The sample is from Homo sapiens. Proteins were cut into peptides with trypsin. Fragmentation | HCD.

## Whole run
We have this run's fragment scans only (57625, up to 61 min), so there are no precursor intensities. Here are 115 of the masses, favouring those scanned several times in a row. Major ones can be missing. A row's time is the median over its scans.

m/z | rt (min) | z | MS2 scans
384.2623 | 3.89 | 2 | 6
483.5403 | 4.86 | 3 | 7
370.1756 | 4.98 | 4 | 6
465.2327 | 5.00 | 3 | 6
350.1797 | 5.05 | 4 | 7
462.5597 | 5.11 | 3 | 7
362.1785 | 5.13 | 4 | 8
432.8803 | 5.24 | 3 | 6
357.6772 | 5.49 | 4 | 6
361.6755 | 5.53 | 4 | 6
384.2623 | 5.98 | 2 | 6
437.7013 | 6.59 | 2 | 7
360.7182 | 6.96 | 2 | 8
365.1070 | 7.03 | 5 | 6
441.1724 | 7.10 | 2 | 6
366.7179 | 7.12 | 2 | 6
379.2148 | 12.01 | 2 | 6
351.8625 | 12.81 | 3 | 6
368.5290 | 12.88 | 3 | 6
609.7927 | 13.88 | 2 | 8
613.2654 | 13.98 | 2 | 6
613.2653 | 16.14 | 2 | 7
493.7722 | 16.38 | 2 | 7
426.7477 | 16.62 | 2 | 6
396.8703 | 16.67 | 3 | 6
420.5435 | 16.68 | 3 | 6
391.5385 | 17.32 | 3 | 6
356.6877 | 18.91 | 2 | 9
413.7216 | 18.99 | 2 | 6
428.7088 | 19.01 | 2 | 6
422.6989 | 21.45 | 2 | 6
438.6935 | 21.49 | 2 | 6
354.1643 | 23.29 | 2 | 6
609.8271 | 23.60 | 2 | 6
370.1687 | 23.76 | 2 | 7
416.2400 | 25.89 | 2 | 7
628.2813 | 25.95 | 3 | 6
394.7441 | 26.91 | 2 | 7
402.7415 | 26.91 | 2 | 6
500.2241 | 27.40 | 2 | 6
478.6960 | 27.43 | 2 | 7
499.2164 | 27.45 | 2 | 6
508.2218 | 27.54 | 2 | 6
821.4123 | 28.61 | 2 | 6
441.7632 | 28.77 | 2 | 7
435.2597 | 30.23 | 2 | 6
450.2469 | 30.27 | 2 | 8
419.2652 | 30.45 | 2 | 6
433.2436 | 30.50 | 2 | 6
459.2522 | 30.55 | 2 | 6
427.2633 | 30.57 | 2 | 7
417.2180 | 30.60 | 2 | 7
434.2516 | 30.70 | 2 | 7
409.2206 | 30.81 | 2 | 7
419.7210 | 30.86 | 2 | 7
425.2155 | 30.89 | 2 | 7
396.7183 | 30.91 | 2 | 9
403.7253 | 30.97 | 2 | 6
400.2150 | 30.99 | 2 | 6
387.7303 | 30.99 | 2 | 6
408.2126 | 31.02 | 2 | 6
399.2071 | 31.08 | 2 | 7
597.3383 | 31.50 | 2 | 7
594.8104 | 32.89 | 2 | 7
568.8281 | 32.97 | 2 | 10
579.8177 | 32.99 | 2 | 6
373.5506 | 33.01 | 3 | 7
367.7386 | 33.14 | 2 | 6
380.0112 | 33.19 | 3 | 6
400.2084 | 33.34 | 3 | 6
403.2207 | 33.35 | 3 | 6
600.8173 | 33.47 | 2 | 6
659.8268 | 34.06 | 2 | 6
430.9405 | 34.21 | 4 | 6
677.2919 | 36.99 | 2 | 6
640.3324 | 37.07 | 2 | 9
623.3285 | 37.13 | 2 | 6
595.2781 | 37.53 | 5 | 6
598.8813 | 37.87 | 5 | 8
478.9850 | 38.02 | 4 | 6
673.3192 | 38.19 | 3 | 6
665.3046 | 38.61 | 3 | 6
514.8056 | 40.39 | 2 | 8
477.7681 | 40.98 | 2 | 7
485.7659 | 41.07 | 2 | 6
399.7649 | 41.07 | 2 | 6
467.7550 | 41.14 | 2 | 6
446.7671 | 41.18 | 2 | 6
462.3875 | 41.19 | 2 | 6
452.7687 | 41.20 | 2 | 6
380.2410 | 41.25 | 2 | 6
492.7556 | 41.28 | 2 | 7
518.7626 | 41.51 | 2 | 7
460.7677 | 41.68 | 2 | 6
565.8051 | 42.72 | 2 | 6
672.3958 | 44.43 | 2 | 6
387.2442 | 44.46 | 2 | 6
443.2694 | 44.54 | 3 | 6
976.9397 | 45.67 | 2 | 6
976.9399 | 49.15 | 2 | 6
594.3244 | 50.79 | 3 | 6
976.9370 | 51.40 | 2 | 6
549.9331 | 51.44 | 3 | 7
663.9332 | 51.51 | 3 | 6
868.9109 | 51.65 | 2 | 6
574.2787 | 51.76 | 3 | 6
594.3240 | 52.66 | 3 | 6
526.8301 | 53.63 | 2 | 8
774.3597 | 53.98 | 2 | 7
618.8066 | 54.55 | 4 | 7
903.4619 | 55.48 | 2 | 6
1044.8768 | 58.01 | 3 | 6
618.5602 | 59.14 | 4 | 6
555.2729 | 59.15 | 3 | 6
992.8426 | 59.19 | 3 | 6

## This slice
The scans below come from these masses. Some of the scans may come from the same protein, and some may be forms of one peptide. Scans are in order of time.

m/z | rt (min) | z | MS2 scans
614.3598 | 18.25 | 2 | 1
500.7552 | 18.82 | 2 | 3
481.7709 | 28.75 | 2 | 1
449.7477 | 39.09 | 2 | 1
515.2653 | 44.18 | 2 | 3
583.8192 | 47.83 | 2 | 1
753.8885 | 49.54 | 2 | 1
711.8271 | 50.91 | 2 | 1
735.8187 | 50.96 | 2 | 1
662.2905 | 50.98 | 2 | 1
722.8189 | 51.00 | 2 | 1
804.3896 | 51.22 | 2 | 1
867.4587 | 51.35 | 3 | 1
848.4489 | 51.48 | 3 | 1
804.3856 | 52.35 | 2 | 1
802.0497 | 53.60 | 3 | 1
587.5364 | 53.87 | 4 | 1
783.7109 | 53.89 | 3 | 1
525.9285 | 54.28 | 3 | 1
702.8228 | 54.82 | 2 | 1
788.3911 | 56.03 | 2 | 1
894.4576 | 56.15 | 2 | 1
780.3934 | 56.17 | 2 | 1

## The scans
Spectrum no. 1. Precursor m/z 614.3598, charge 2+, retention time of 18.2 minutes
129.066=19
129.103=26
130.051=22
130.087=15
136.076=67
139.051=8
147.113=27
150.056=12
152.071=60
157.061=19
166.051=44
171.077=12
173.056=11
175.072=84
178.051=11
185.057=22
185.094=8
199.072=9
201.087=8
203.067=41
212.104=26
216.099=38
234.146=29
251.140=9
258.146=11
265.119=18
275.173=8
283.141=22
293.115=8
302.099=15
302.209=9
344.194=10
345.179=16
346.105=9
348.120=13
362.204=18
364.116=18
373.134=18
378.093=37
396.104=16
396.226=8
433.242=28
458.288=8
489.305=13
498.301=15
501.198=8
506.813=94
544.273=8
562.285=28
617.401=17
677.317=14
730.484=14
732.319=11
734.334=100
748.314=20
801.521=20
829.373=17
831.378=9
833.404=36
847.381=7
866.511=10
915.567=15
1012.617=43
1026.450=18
Explained peaks:
ion	m/z
y1	147.113
y2	275.173
y4	489.305
y5	617.401
y6	730.484
y7	801.521
y8	915.567
y8++	458.288
y9	1012.617
y9++	506.813
b2	216.099
y1-H2O	129.103
y1-NH3	130.087
y2-NH3	258.146
y9-NH3++	498.301
b2-NH3	199.072
int. PNA	283.141
int. PNAI	396.226
Call: TNPNAIKTIQK (99%)
From: Phosphoenolpyruvate carboxykinase, cytosolic [GTP] (PCK1, P35558)

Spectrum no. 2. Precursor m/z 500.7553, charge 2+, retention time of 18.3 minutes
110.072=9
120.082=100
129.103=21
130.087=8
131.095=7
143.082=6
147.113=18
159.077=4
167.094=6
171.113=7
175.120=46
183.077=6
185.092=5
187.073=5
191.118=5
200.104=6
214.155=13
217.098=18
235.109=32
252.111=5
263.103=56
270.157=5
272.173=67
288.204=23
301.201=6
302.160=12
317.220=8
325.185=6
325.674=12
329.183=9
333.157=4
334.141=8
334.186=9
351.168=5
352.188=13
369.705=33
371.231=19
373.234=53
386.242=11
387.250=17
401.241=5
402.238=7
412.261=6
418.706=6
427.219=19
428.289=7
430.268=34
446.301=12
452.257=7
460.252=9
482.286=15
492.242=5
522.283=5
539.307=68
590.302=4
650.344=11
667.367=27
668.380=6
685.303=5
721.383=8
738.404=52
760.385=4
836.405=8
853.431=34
Explained peaks:
ion	m/z
y1	175.120
y2	288.204
y3	482.286
y4	539.307
y4++	270.157
y5	667.367
y5++	334.186
y6	738.404
y6++	369.705
y7	853.431
y7++	427.219
b2	263.103
b3	334.141
y4-NH3	522.283
y5-NH3	650.344
y5-NH3++	325.674
y6-NH3	721.383
y7-NH3	836.405
y7-NH3++	418.706
a2	235.109
precursor-NH3++	492.242
int. DA-CO	159.077
int. DA	187.073
int. AQ	200.104
int. GH[Carbamidomethyl]	252.111
Imm-H	110.072
Imm-F	120.082
Call: FDAQGH[Carbamidomethyl]LR (90%)
From: Phosphoenolpyruvate carboxykinase, cytosolic [GTP] (PCK1, P35558)

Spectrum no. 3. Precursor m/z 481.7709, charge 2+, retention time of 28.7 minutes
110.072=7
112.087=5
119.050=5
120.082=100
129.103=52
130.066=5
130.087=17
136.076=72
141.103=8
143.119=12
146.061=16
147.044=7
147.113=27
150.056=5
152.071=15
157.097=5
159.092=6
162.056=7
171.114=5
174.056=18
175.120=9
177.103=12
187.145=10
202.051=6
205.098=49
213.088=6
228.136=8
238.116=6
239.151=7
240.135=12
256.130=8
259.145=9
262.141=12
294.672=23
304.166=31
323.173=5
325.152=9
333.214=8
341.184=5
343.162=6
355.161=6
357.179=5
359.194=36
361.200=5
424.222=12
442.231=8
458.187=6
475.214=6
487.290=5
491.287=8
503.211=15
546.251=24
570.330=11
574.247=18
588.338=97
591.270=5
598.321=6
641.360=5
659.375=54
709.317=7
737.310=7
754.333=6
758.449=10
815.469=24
Explained peaks:
ion	m/z
y1	147.113
y3	333.214
y5	491.287
y6	588.338
y6++	294.672
y7	659.375
y8	758.449
y9	815.469
b2	205.098
b3	304.166
y1-H2O	129.103
y1-NH3	130.087
y6-H2O	570.330
y7-H2O	641.360
a2	177.103
int. VA-CO	143.119
int. GV	157.097
int. VA	171.114
int. GVA	228.136
int. PGT	256.130
int. PGTS	343.162
int. PGTSV	442.231
Imm-F	120.082
Call: FGVAPGTSVK (99%)
From: Phosphoenolpyruvate carboxykinase, cytosolic [GTP] (PCK1, P35558)

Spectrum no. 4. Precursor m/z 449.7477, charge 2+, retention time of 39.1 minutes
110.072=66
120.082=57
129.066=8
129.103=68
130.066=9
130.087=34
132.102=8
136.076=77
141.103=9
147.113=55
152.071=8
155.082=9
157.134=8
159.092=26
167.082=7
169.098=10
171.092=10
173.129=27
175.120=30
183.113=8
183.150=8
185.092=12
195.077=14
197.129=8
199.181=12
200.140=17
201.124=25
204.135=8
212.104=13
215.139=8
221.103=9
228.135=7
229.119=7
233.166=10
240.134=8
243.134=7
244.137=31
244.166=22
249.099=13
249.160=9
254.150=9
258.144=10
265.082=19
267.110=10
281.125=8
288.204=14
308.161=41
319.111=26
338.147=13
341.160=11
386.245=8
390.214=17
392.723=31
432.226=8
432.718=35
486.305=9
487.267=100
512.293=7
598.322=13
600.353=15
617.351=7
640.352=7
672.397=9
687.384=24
Explained peaks:
ion	m/z
y1	147.113
y3	390.214
y4	487.267
y4++	244.137
y5	600.353
y6	687.384
y7++	392.723
b2	212.104
y1-H2O	129.103
y1-NH3	130.087
b2-NH3	195.077
b3-H2O	281.125
int. PGW	341.160
Imm-W	159.092
Call: NPSLPGWK (99%)
From: Phosphoenolpyruvate carboxykinase, cytosolic [GTP] (PCK1, P35558)

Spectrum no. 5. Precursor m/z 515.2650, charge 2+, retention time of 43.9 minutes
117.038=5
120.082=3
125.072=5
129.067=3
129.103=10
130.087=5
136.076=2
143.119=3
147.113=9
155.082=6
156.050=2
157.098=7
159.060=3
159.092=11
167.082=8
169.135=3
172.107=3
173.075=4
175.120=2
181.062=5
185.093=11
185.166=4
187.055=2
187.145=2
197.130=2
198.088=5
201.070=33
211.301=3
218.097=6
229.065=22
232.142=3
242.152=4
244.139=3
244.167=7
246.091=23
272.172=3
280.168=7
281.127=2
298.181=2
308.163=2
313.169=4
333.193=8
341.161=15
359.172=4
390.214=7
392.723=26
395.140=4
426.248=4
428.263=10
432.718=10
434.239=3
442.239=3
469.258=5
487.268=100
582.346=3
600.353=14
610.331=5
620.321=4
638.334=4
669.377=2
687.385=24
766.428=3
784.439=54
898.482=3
Compared with scan 4, this peptide measures about 131.03 Da heavier. The peaks in common include that scan's y1, y3, y4, y4++, y5, y6 and y7++.
Explained peaks:
ion	m/z
y1	147.113
y2	333.193
y3	390.214
y4	487.268
y4++	244.139
y5	600.353
y6	687.385
y7	784.439
y7++	392.723
y8	898.482
b2	246.091
y1-H2O	129.103
y1-NH3	130.087
y4-H2O	469.258
y6-H2O	669.377
y7-H2O	766.428
b2-NH3	229.065
a2	218.097
int. PG	155.082
int. PS-CO	157.098
int. PS-H2O	167.082
int. PS	185.093
int. PGW	341.161
int. PSLPGW	638.334
Imm-W	159.092
Call: MNPSLPGWK (99%)
From: Phosphoenolpyruvate carboxykinase, cytosolic [GTP] (PCK1, P35558)

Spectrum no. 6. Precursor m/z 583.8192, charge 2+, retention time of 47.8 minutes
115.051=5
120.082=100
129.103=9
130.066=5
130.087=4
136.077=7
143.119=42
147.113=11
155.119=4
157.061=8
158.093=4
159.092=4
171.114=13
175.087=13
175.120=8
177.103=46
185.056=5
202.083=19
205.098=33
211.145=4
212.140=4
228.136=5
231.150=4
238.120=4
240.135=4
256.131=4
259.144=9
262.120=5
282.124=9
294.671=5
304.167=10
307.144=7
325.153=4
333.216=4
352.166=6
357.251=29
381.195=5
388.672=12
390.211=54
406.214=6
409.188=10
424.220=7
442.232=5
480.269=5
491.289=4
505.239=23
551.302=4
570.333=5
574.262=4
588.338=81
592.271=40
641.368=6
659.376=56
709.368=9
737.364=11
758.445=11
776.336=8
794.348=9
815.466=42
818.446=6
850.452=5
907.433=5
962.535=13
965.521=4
Relative to scan 3, the neutral mass is about 204.10 Da heavier. Shared peaks include scan 3's y1, y3, y5, y6, y6++, y7, y8 and y9. Shifted by that mass: that scan's b2 to 409.188 (b4 here).
Explained peaks:
ion	m/z
y1	147.113
y3	333.216
y5	491.289
y6	588.338
y6++	294.671
y7	659.376
y8	758.445
y9	815.466
y10	962.535
b2	205.098
b3	352.166
b4	409.188
y1-H2O	129.103
y1-NH3	130.087
y6-H2O	570.333
y7-H2O	641.368
a2	177.103
a4	381.195
int. VA-CO	143.119
int. VA	171.114
int. GVA	228.136
int. PGT-H2O	238.120
int. PGT	256.131
int. FGV	304.167
int. PGTSV	442.232
Imm-F	120.082
Call: GFFGVAPGTSVK (99%)
From: Phosphoenolpyruvate carboxykinase, cytosolic [GTP] (PCK1, P35558)

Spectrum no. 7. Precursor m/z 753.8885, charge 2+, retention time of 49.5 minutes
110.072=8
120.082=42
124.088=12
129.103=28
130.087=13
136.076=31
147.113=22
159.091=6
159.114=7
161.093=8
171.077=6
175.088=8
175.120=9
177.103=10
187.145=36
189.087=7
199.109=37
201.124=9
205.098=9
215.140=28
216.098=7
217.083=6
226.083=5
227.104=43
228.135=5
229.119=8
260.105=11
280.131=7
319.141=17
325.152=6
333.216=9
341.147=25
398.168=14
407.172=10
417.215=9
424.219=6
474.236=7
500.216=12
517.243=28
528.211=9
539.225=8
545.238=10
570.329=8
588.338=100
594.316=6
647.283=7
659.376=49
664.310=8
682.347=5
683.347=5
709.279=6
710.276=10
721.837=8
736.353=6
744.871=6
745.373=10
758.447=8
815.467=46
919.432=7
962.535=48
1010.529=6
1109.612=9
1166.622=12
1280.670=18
Relative to scan 6, this peptide measures about 340.14 Da heavier. Shared peaks include that scan's y1, y3, y6, y7, y8, y9 and y10. Moved by the same mass: that scan's b2 to 545.238 (b5 here).
Explained peaks:
ion	m/z
y1	147.113
y3	333.216
y6	588.338
y7	659.376
y8	758.447
y9	815.467
y10	962.535
y11	1109.612
y12	1166.622
y13	1280.670
b2	227.104
b3	341.147
b4	398.168
b5	545.238
b9	919.432
y1-H2O	129.103
y1-NH3	130.087
y6-H2O	570.329
b5-NH3	528.211
a2	199.109
a5	517.243
precursor-NH3++	745.373
int. TS-CO	161.093
int. TS-H2O	171.077
int. GF-CO	177.103
int. TS	189.087
int. GF	205.098
int. GVA	228.135
int. NGF	319.141
Imm-F	120.082
Call: PENGFFGVAPGTSVK (99%)
From: Phosphoenolpyruvate carboxykinase, cytosolic [GTP] (PCK1, P35558)

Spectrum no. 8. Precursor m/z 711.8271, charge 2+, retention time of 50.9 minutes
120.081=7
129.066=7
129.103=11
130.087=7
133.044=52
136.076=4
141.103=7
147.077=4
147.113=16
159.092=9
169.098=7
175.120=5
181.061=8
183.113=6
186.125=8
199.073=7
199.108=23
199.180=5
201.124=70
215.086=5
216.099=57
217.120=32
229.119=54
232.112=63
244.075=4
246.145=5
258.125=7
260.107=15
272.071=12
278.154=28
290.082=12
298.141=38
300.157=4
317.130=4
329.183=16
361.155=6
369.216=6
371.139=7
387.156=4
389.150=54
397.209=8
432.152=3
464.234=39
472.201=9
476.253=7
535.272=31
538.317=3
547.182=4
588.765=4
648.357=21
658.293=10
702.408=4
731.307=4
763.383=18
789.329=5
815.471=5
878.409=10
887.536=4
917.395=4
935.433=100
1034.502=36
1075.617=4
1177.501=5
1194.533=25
Explained peaks:
ion	m/z
y1	147.113
y2	278.154
y3	464.234
y4	535.272
y5	648.357
y6	763.383
y7	878.409
y8	935.433
y9	1034.502
y10	1194.533
b2	229.119
b3	389.150
y1-H2O	129.103
y1-NH3	130.087
y10-NH3	1177.501
y10-H2O++	588.765
b3-H2O	371.139
a2	201.124
a3	361.155
int. C[Carbamidomethyl]V-CO	232.112
int. AW	258.125
int. C[Carbamidomethyl]V	260.107
int. EC[Carbamidomethyl]-H2O	272.071
int. EC[Carbamidomethyl]	290.082
int. DIA	300.157
int. C[Carbamidomethyl]VG	317.130
int. VGDD	387.156
Imm-C(cam)	133.044
Imm-W	159.092
Call: VEC[Carbamidomethyl]VGDDIAWMK (99%)
From: Phosphoenolpyruvate carboxykinase, cytosolic [GTP] (PCK1, P35558)

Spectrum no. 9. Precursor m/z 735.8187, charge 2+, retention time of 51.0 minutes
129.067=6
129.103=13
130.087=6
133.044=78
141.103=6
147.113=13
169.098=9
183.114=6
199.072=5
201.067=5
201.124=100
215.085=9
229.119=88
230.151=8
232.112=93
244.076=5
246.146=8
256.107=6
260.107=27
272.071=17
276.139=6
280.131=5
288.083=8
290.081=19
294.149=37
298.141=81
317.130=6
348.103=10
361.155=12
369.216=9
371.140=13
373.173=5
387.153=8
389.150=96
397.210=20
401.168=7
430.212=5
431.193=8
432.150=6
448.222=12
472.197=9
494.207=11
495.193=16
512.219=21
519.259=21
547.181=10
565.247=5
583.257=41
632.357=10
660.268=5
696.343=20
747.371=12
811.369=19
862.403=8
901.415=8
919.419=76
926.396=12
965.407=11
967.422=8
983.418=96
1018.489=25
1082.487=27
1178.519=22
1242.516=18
Against scan 8, the neutral mass is about 47.98 Da heavier. Shared peaks include that scan's b2, b3 and y1. Moved by the same mass: scan 8's y3 to 512.219, y4 to 583.257, y5 to 696.343, y6 to 811.369, y7 to 926.396.
Explained peaks:
ion	m/z
y1	147.113
y2	294.149
y3	512.219
y4	583.257
y5	696.343
y6	811.369
y7	926.396
y8	983.418
y9	1082.487
y10	1242.516
b2	229.119
b3	389.150
b6	660.268
y1-H2O	129.103
y1-NH3	130.087
y2-CH4SO	230.151
y2-H2O	276.139
y3-CH4SO	448.222
y3-H2O	494.207
y3-NH3	495.193
y4-CH4SO	519.259
y4-H2O	565.247
y6-CH4SO	747.371
y7-CH4SO	862.403
y8-CH4SO	919.419
y8-H2O	965.407
y9-CH4SO	1018.489
y10-CH4SO	1178.519
b3-H2O	371.140
a2	201.124
a3	361.155
int. C[Carbamidomethyl]V-CO	232.112
int. C[Carbamidomethyl]V	260.107
int. EC[Carbamidomethyl]-H2O	272.071
int. GDD	288.083
int. EC[Carbamidomethyl]	290.081
int. C[Carbamidomethyl]VG	317.130
int. VGDD	387.153
int. GDDI	401.168
Imm-C(cam)	133.044
Call: VEC[Carbamidomethyl]VGDDIAW[Dioxidation]M[Oxidation]K (90%)
From: Phosphoenolpyruvate carboxykinase, cytosolic [GTP] (PCK1, P35558)

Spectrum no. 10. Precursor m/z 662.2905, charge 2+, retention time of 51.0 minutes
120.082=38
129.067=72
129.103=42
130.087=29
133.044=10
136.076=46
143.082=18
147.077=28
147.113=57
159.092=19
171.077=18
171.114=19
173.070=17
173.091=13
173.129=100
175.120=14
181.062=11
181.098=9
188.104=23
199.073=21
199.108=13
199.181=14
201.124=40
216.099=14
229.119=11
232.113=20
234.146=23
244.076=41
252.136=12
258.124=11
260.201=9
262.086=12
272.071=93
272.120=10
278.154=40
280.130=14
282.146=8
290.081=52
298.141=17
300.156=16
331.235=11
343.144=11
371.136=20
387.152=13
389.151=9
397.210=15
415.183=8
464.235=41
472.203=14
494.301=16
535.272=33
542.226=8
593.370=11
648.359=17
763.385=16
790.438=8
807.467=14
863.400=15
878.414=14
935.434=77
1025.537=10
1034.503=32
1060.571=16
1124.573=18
Compared with scan 8, the neutral mass is about 99.07 Da lighter. Shared peaks include that scan's y2, y3, y4, y5, y6, y7, y8 and y9. Shifted by that mass: scan 8's b3 to 290.081 (b2 here).
Explained peaks:
ion	m/z
y1	147.113
y2	278.154
y3	464.235
y4	535.272
y5	648.359
y6	763.385
y7	878.414
y8	935.434
y9	1034.503
b2	290.081
b3	389.151
y1-H2O	129.103
y1-NH3	130.087
b2-H2O	272.071
a2	262.086
int. DIA	300.156
int. VGDD	387.152
int. DDIA	415.183
Imm-C(cam)	133.044
Imm-W	159.092
Call: EC[Carbamidomethyl]VGDDIAWMK (99%)
From: Phosphoenolpyruvate carboxykinase, cytosolic [GTP] (PCK1, P35558)

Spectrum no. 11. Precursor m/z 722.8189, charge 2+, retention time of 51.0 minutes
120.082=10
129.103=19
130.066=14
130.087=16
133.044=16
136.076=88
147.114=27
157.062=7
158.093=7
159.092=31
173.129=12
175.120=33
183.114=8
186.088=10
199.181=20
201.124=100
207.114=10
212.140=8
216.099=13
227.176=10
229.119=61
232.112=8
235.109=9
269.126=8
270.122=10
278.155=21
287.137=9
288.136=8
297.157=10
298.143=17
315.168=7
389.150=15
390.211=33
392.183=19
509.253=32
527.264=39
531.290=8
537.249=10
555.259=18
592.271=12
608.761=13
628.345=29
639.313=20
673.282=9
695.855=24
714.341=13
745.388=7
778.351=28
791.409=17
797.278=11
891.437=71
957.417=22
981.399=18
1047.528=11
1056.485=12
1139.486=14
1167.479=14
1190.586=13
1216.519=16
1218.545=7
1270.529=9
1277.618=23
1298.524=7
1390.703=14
Relative to scan 8, the neutral mass is about 21.98 Da heavier. Recurring here: that scan's b2, b3, y1 and y2. Shifted by that mass: scan 8's y8 to 957.417, y9 to 1056.485, y10 to 1216.519.
Explained peaks:
ion	m/z
y1	147.114
y2	278.155
y8	957.417
y9	1056.485
y10	1216.519
y10++	608.761
y11++	673.282
b2	229.119
b3	389.150
b7	797.278
b9	981.399
b10	1167.479
b11	1298.524
y1-H2O	129.103
y1-NH3	130.087
a2	201.124
a10	1139.486
a11	1270.529
Imm-C(cam)	133.044
Imm-W	159.092
Call: VEC[Carbamidomethyl]VGDDIAWMK and a sodium ion in place of a proton (+21.982 Da), position not fixed by the fragments (90%)
From: Phosphoenolpyruvate carboxykinase, cytosolic [GTP] (PCK1, P35558)

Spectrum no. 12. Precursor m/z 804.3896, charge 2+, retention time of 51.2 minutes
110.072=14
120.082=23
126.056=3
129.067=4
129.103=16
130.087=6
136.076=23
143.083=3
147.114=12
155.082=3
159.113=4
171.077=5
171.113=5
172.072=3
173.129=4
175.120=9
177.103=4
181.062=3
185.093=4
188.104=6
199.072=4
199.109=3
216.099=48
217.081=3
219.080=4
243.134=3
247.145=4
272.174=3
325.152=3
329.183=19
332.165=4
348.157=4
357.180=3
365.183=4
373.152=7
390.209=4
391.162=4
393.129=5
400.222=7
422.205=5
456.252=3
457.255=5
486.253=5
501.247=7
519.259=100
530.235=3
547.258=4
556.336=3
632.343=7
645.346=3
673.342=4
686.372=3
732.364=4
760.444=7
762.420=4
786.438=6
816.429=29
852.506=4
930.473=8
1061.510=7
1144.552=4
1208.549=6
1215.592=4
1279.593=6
Explained peaks:
ion	m/z
y1	147.114
y2	365.183
y3	422.205
y4	519.259
y5	632.343
y7	816.429
y8	930.473
y9	1061.510
y10	1208.549
y11	1279.593
b2	216.099
b3	329.183
b4	400.222
b5	547.258
y1-H2O	129.103
y1-NH3	130.087
y2-NH3	348.157
y4-H2O	501.247
y10-CH4SO	1144.552
y11-CH4SO	1215.592
b2-NH3	199.072
b5-NH3	530.235
a2	188.104
int. PG	155.082
int. PS	185.093
int. AM[Oxidation]	219.080
int. LAM[Oxidation]	332.165
int. PGW[Dioxidation]	373.152
int. M[Oxidation]MN	393.129
Call: TNLAM[Oxidation]MNPSLPGW[Dioxidation]K (90%)
From: Phosphoenolpyruvate carboxykinase, cytosolic [GTP] (PCK1, P35558)

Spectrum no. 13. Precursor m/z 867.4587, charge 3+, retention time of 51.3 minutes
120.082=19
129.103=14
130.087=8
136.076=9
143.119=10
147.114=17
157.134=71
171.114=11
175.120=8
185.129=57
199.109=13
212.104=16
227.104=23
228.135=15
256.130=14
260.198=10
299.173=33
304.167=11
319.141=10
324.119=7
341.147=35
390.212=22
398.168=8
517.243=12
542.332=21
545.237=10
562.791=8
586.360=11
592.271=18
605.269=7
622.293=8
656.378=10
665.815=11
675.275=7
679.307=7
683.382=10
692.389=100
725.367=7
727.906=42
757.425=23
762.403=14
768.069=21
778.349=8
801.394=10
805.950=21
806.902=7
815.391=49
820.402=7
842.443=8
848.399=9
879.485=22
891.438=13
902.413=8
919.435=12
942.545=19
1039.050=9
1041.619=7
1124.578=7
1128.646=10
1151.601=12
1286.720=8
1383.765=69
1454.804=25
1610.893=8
Explained peaks:
ion	m/z
y1	147.114
y2	260.198
y5	542.332
y6	656.378
y7	757.425
y8	942.545
y9	1041.619
y10	1128.646
y12	1286.720
y13	1383.765
y13++	692.389
y14	1454.804
y14++	727.906
y16	1610.893
y16++	805.950
y17++	879.485
y22++	1151.601
y22+++	768.069
b2	185.129
b3	299.173
y1-H2O	129.103
y1-NH3	130.087
y13-H2O++	683.382
b7-NH3	679.307
a2	157.134
int. VA-CO	143.119
int. VA	171.114
int. PE-CO	199.109
int. NP	212.104
int. PE	227.104
int. IN	228.135
int. PGT	256.130
int. FGV	304.167
int. NGF	319.141
int. NPE	341.147
int. PENG	398.168
int. PENGF	545.237
Imm-F	120.082
Call: AINPENGFFGVAPGTSVK[Carbamidomethyl]TNPNAIK (90%)
From: Phosphoenolpyruvate carboxykinase, cytosolic [GTP] (PCK1, P35558)

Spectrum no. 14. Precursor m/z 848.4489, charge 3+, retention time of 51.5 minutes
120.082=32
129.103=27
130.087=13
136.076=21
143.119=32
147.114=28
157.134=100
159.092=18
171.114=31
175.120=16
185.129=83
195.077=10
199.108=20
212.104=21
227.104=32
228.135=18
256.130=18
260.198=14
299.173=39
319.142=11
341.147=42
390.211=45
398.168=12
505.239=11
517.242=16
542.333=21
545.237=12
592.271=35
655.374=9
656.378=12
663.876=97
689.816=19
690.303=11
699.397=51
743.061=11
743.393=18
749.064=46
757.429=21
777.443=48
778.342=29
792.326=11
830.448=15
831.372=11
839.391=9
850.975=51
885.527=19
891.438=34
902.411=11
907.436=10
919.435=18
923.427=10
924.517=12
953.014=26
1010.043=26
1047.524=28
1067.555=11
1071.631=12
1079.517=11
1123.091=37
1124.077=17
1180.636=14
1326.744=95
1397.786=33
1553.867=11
Compared with scan 13, this peptide measures about 57.03 Da lighter. Shared peaks include scan 13's b2, b3, y1, y2, y5, y6 and y7. Shifted by that mass, divided by the ion's charge: that scan's y8 to 885.527, y10 to 1071.631, y13 to 1326.744, y13++ to 663.876, y14 to 1397.786.
Explained peaks:
ion	m/z
y1	147.114
y2	260.198
y5	542.333
y6	656.378
y7	757.429
y8	885.527
y10	1071.631
y13	1326.744
y13++	663.876
y14	1397.786
y14++	699.397
y16	1553.867
y16++	777.443
y17++	850.975
y18++	924.517
y19++	953.014
y20++	1010.043
y22++	1123.091
y22+++	749.064
b2	185.129
b3	299.173
y1-H2O	129.103
y1-NH3	130.087
a2	157.134
int. VA-CO	143.119
int. VA	171.114
int. PE-CO	199.108
int. NP	212.104
int. PE	227.104
int. IN	228.135
int. PGT	256.130
int. NGF	319.142
int. NPE	341.147
int. PENG	398.168
int. PENGF	545.237
Imm-F	120.082
Call: AINPENGFFGVAPGTSVKTNPNAIK (99%)
From: Phosphoenolpyruvate carboxykinase, cytosolic [GTP] (PCK1, P35558)

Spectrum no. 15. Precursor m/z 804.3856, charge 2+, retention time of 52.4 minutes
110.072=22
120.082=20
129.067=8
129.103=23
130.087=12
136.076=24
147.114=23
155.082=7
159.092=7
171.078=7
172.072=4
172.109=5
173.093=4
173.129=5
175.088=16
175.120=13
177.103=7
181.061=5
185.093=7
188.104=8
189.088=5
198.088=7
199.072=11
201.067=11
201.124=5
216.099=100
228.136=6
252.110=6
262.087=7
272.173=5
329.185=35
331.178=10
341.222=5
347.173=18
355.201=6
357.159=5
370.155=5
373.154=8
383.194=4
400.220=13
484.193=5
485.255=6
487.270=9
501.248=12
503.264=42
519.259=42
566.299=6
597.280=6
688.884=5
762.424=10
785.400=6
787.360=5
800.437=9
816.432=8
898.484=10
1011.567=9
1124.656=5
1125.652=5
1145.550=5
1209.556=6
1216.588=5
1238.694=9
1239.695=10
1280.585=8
Explained peaks:
ion	m/z
y1	147.114
y4	519.259
y7	816.432
b2	216.099
b3	329.185
b4	400.220
y1-H2O	129.103
y1-NH3	130.087
y2-H2O	347.173
y4-H2O	501.248
b2-H2O	198.088
b2-NH3	199.072
b4-NH3	383.194
a2	188.104
int. SLPG	355.201
int. PGW[Dioxidation]	373.154
Imm-W	159.092
Call: TNLAMM[Oxidation]NPSLPGW[Dioxidation]K (30%) or TNLAM[Oxidation]MNPSLPGW[Dioxidation]K (10%)
From: Phosphoenolpyruvate carboxykinase, cytosolic [GTP] (PCK1, P35558), if the peptide is right

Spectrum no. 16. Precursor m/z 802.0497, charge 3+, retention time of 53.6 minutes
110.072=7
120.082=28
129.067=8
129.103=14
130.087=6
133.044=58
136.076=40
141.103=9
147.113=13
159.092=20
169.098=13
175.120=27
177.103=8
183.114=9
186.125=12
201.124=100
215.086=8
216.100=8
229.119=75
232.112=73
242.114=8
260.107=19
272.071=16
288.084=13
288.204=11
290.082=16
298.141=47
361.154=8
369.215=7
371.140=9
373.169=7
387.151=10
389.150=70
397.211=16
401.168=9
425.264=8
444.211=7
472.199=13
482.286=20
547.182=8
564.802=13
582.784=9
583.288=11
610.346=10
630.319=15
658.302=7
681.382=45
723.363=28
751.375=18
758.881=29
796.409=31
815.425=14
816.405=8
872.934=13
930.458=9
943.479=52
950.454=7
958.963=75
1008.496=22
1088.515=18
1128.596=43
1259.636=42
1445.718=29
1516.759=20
Relative to scan 8, this peptide measures about 981.49 Da heavier. Shared peaks include scan 8's b2 and b3. Moved by the same mass: scan 8's y1 to 1128.596 (y9 here), y2 to 1259.636 (y10 here), y3 to 1445.718 (y11 here), y4 to 1516.759 (y12 here).
Explained peaks:
ion	m/z
y1	175.120
y2	288.204
y3	425.264
y4	482.286
y5	610.346
y6	681.382
y7	796.409
y8	943.479
y9	1128.596
y9++	564.802
y10	1259.636
y10++	630.319
y11	1445.718
y11++	723.363
y12	1516.759
y12++	758.881
y13++	815.425
y14++	872.934
y15++	930.458
y16++	958.963
y17++	1008.496
y18++	1088.515
b2	229.119
b3	389.150
y16-NH3++	950.454
b3-H2O	371.140
a2	201.124
a3	361.154
int. C[Carbamidomethyl]V-CO	232.112
int. C[Carbamidomethyl]V	260.107
int. EC[Carbamidomethyl]-H2O	272.071
int. GDD	288.084
int. EC[Carbamidomethyl]	290.082
int. VGDD	387.151
int. GDDI	401.168
Imm-H	110.072
Imm-F	120.082
Imm-C(cam)	133.044
Imm-W	159.092
Call: VEC[Carbamidomethyl]VGDDIAWMK[Carbamidomethyl]FDAQGHLR (90%)
From: Phosphoenolpyruvate carboxykinase, cytosolic [GTP] (PCK1, P35558)

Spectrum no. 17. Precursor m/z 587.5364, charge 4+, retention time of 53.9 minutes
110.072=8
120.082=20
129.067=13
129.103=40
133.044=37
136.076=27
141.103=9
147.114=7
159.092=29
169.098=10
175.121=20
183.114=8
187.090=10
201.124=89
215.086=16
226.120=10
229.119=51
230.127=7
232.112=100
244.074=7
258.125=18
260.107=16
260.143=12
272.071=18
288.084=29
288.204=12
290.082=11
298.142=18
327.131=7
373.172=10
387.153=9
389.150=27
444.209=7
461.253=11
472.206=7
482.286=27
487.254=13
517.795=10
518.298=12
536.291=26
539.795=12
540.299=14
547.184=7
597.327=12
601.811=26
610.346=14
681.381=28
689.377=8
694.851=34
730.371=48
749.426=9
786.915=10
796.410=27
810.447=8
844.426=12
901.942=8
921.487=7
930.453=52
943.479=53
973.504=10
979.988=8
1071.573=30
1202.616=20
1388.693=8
Compared with scan 16, this peptide measures about 57.01 Da lighter. The peaks in common include scan 16's b3, y1, y2, y4, y5, y6, y7 and y8. Shifted by that mass, divided by the ion's charge: that scan's y9 to 1071.573, y9++ to 536.291, y10 to 1202.616, y10++ to 601.811, y11 to 1388.693.
Explained peaks:
ion	m/z
y1	175.121
y2	288.204
y4	482.286
y5	610.346
y6	681.381
y7	796.410
y8	943.479
y9	1071.573
y9++	536.291
y10	1202.616
y10++	601.811
y11	1388.693
y11++	694.851
y12++	730.371
y12+++	487.254
y13++	786.915
y14++	844.426
y15++	901.942
y16++	930.453
y17++	979.988
b2	229.119
b3	389.150
a2	201.124
int. C[Carbamidomethyl]V-CO	232.112
int. AW	258.125
int. C[Carbamidomethyl]V	260.107
int. MK	260.143
int. EC[Carbamidomethyl]-H2O	272.071
int. GDD	288.084
int. EC[Carbamidomethyl]	290.082
int. VGDD	387.153
Imm-H	110.072
Imm-F	120.082
Imm-C(cam)	133.044
Imm-W	159.092
Call: VEC[Carbamidomethyl]VGDDIAWMKFDAQGHLR (99%)
From: Phosphoenolpyruvate carboxykinase, cytosolic [GTP] (PCK1, P35558)

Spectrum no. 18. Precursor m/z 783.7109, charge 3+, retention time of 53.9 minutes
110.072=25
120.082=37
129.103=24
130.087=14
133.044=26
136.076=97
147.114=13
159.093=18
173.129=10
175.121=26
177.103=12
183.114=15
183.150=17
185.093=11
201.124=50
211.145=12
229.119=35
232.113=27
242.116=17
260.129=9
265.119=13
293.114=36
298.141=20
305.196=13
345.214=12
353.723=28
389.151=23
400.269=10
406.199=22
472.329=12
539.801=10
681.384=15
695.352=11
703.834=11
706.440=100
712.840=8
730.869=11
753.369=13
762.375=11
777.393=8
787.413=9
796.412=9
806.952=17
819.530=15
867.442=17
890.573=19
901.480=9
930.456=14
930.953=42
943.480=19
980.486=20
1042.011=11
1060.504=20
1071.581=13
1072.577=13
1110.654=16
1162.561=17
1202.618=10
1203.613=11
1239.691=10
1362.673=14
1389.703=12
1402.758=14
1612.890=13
Explained peaks:
ion	m/z
y1	175.121
y6	681.384
y7	796.412
y8	943.480
y9	1071.581
y10	1202.618
y16++	930.456
b2	229.119
b3	389.151
a2	201.124
Imm-H	110.072
Imm-F	120.082
Imm-C(cam)	133.044
Imm-W	159.093
y16++ isotope	930.953
y9 isotope	1072.577
y10 isotope	1203.613
Call: VEC[Carbamidomethyl]VGDDIAWMKFDAQGHLR with an M+2 precursor (90%)
From: Phosphoenolpyruvate carboxykinase, cytosolic [GTP] (PCK1, P35558)

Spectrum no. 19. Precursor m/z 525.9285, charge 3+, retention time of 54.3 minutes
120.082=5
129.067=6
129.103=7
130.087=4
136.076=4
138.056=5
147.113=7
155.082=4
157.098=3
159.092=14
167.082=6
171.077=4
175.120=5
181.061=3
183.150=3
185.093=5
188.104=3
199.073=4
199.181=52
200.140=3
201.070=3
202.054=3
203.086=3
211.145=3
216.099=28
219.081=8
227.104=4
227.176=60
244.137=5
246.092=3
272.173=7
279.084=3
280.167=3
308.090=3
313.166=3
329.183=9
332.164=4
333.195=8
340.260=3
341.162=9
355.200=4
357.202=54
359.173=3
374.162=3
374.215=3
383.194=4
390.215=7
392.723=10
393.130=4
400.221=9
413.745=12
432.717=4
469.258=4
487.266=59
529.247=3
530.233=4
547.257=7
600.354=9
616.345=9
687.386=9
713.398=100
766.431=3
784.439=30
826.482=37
Relative to scan 12, the neutral mass is about 32.00 Da lighter. Recurring here: scan 12's b2, b3, b4, b5 and y1. Moved by the same mass: that scan's y4 to 487.266, y5 to 600.354, y7 to 784.439.
Explained peaks:
ion	m/z
y1	147.113
y2	333.195
y3	390.215
y4	487.266
y4++	244.137
y5	600.354
y6	687.386
y7	784.439
y7++	392.723
b2	216.099
b3	329.183
b4	400.221
b5	547.257
y1-H2O	129.103
y1-NH3	130.087
y4-H2O	469.258
y7-H2O	766.431
b2-NH3	199.073
b4-NH3	383.194
b5-H2O	529.247
b5-NH3	530.233
a2	188.104
int. LAM[Oxidation]	332.164
int. PGW	341.162
int. SLPG	355.200
int. M[Oxidation]MN	393.130
Imm-W	159.092
Call: TNLAM[Oxidation]MNPSLPGWK (98%)
From: Phosphoenolpyruvate carboxykinase, cytosolic [GTP] (PCK1, P35558)
Further peaks fit a co-eluting peptide: LILPELQAR, 2+, precursor 526.83. Ions: y1 175.120, b2 227.176, b3 340.260, y3 374.215, y5 616.345, y6 713.398, y7 826.482

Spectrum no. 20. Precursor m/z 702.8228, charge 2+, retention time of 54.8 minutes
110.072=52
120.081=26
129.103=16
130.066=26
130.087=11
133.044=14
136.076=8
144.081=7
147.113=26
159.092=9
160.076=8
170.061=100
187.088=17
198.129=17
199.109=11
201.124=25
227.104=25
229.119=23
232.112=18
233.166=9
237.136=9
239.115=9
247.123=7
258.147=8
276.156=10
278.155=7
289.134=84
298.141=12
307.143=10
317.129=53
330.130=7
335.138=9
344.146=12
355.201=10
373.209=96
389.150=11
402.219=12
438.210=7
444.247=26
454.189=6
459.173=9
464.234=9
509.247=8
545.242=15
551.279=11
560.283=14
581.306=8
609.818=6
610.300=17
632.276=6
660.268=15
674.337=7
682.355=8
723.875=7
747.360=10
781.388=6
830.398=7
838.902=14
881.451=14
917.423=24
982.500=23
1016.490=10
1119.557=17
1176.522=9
Relative to scan 8, this peptide measures about 18.01 Da lighter. The peaks in common include that scan's b2, b3, y1, y2 and y3. Moved by the same mass: that scan's y8 to 917.423, y9 to 1016.490, y10 to 1176.522.
Explained peaks:
ion	m/z
y1	147.113
y2	278.155
y3	464.234
y8	917.423
y9	1016.490
y10	1176.522
b2	229.119
b3	389.150
b5	545.242
b6	660.268
y1-H2O	129.103
y1-NH3	130.087
a2	201.124
a6	632.276
Imm-C(cam)	133.044
Imm-W	159.092
Call: VEC[Carbamidomethyl]VGDD[Dehydrated]IAWMK (55%) or VEC[Carbamidomethyl]VGD[Dehydrated]DIAWMK (30%)
From: Phosphoenolpyruvate carboxykinase, cytosolic [GTP] (PCK1, P35558)

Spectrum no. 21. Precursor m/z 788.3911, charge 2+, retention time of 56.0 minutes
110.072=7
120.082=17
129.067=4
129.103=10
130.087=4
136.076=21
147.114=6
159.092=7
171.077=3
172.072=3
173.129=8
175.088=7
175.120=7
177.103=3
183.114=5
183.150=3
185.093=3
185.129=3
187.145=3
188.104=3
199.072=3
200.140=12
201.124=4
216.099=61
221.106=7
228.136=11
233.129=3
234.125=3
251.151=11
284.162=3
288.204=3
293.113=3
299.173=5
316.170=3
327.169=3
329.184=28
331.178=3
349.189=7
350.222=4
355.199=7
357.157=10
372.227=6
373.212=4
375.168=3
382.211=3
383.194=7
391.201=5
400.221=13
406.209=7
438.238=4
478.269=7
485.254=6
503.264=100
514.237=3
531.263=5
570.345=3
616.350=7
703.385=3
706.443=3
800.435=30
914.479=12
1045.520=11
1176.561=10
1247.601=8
The same neutral mass as scan 19, in a different charge state, but 2 min later. A modification may sit on another residue here, which would move the fragments between the two sites. The peaks in common include that scan's b2, b3, b4 and y1.
Explained peaks:
ion	m/z
y1	147.114
y2	349.189
y3	406.209
y4	503.264
y5	616.350
y6	703.385
y7	800.435
y8	914.479
y9	1045.520
y10	1176.561
y11	1247.601
b2	216.099
b3	329.184
b4	400.221
b5	531.263
y1-H2O	129.103
y1-NH3	130.087
y2-H2O	331.178
y4-H2O	485.254
b2-NH3	199.072
b4-H2O	382.211
b4-NH3	383.194
b5-NH3	514.237
a2	188.104
a4	372.227
int. SL-CO	173.129
int. SL-H2O	183.114
int. PS	185.093
int. LA	185.129
int. NL-CO	200.140
int. SL	201.124
int. NL	228.136
int. NLA	299.173
int. LAM	316.170
int. SLPG	355.199
int. PGW[Oxidation]	357.157
Imm-W	159.092
Call: TNLAMMNPSLPGW[Oxidation]K (90%)
From: Phosphoenolpyruvate carboxykinase, cytosolic [GTP] (PCK1, P35558)

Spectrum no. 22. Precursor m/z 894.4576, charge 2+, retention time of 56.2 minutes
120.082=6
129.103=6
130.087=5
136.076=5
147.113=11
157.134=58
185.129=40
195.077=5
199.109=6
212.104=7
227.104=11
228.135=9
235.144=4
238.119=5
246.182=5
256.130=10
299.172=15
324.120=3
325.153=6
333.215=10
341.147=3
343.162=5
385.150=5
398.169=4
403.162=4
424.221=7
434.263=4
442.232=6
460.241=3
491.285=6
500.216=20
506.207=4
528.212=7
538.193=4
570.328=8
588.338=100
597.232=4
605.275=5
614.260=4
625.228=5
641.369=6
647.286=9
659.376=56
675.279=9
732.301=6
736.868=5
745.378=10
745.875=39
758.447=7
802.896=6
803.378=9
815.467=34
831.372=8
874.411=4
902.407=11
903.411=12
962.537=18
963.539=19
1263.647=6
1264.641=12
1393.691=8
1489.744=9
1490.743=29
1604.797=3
Relative to scan 7, the neutral mass is about 281.14 Da heavier. The peaks in common include that scan's y1, y3, y6, y7, y8, y9 and y10.
Explained peaks:
ion	m/z
y1	147.113
y2	246.182
y3	333.215
y4	434.263
y5	491.285
y6	588.338
y7	659.376
y8	758.447
y9	815.467
y10	962.537
y13	1263.647
y15	1489.744
y15++	745.378
b2	185.129
b3	299.172
y1-H2O	129.103
y1-NH3	130.087
y6-H2O	570.328
y7-H2O	641.369
a2	157.134
int. PE-CO	199.109
int. NP	212.104
int. PE	227.104
int. IN	228.135
int. PGT-H2O	238.119
int. PGT	256.130
int. PEN[Ammonia-loss]	324.120
int. NPE	341.147
int. PGTS	343.162
int. PGTSV	442.232
int. PEN[Ammonia-loss]GF	528.212
int. PEN[Ammonia-loss]GFF	675.279
Imm-F	120.082
y10 isotope	963.539
Call: AINPEN[Ammonia-loss]GFFGVAPGTSVK (70%)
From: Phosphoenolpyruvate carboxykinase, cytosolic [GTP] (PCK1, P35558), if the peptide is right

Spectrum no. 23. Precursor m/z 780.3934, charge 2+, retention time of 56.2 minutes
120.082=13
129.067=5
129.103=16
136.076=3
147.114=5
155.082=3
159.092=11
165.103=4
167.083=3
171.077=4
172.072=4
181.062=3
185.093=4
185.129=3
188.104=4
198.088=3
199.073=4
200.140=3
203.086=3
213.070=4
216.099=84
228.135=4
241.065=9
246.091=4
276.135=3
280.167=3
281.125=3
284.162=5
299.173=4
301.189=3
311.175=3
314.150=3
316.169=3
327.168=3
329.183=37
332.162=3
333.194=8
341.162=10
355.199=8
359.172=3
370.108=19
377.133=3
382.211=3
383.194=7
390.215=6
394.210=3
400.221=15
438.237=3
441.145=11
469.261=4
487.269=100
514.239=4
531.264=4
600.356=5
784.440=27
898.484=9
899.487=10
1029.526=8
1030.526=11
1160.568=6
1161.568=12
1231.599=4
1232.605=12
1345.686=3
Relative to scan 19, the neutral mass is about 15.99 Da lighter. The peaks in common include scan 19's b3, b4, y1, y2, y3, y4, y5 and y7. Shifted by that mass: scan 19's b5 to 531.264.
Explained peaks:
ion	m/z
y1	147.114
y2	333.194
y3	390.215
y4	487.269
y5	600.356
y7	784.440
y8	898.484
y9	1029.526
y10	1160.568
y11	1231.599
b2	216.099
b3	329.183
b4	400.221
b5	531.264
y1-H2O	129.103
y2-NH3	316.169
y4-H2O	469.261
b2-H2O	198.088
b2-NH3	199.073
b3-H2O	311.175
b4-H2O	382.211
b4-NH3	383.194
b5-NH3	514.239
a2	188.104
a3	301.189
int. PG	155.082
int. PS-H2O	167.083
int. PS	185.093
int. LA	185.129
int. NL-CO	200.140
int. AM	203.086
int. NL	228.135
int. MN	246.091
int. NLA	299.173
int. PGW	341.162
int. SLPG	355.199
int. MMN	377.133
Imm-W	159.092
y8 isotope	899.487
Call: TNLAMMNPSLPGWK (99%)
From: Phosphoenolpyruvate carboxykinase, cytosolic [GTP] (PCK1, P35558)

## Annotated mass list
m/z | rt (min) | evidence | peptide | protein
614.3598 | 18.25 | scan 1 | TNPNAIKTIQK | PCK1
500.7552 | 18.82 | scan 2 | FDAQGH[Carbamidomethyl]LR | PCK1
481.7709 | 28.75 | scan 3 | FGVAPGTSVK | PCK1
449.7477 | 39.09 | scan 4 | NPSLPGWK | PCK1
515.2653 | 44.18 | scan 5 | MNPSLPGWK | PCK1
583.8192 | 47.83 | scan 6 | GFFGVAPGTSVK | PCK1
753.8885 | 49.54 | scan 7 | PENGFFGVAPGTSVK | PCK1
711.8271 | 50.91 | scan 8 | VEC[Carbamidomethyl]VGDDIAWMK | PCK1
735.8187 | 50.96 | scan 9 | VEC[Carbamidomethyl]VGDDIAW[Dioxidation]M[Oxidation]K | PCK1
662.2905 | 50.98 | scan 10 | EC[Carbamidomethyl]VGDDIAWMK | PCK1
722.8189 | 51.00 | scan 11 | VEC[Carbamidomethyl]VGDDIAWMK, carrying a sodium ion in place of a proton (+21.982 Da) at an undetermined site | PCK1
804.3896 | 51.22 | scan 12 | TNLAM[Oxidation]MNPSLPGW[Dioxidation]K | PCK1
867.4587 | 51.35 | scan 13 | AINPENGFFGVAPGTSVK[Carbamidomethyl]TNPNAIK | PCK1
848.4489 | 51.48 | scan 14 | AINPENGFFGVAPGTSVKTNPNAIK | PCK1
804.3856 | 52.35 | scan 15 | TNLAMM[Oxidation]NPSLPGW[Dioxidation]K (only a guess) | PCK1, if the peptide is right
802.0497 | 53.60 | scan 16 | VEC[Carbamidomethyl]VGDDIAWMK[Carbamidomethyl]FDAQGHLR | PCK1
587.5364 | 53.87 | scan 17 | VEC[Carbamidomethyl]VGDDIAWMKFDAQGHLR | PCK1
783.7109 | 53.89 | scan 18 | VEC[Carbamidomethyl]VGDDIAWMKFDAQGHLR with an M+2 precursor | PCK1
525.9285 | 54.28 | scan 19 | TNLAM[Oxidation]MNPSLPGWK | PCK1
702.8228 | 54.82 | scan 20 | VEC[Carbamidomethyl]VGDD[Dehydrated]IAWMK (site uncertain) | PCK1
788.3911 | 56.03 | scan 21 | TNLAMMNPSLPGW[Oxidation]K | PCK1
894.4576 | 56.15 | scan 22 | AINPEN[Ammonia-loss]GFFGVAPGTSVK (uncertain) | PCK1, if the peptide is right
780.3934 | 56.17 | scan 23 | TNLAMMNPSLPGWK | PCK1

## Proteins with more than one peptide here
- Scans 1, 2, 3, 4, 5, 6, 7, 8, 9, 10, 11, 12, 13, 14, 16, 17, 18, 19, 20, 21 and 23: 12 peptides of Phosphoenolpyruvate carboxykinase, cytosolic [GTP] (PCK1, P35558). These scans cover residues 291-353 of its 622 residues. Scans 15 and 22 may belong here too.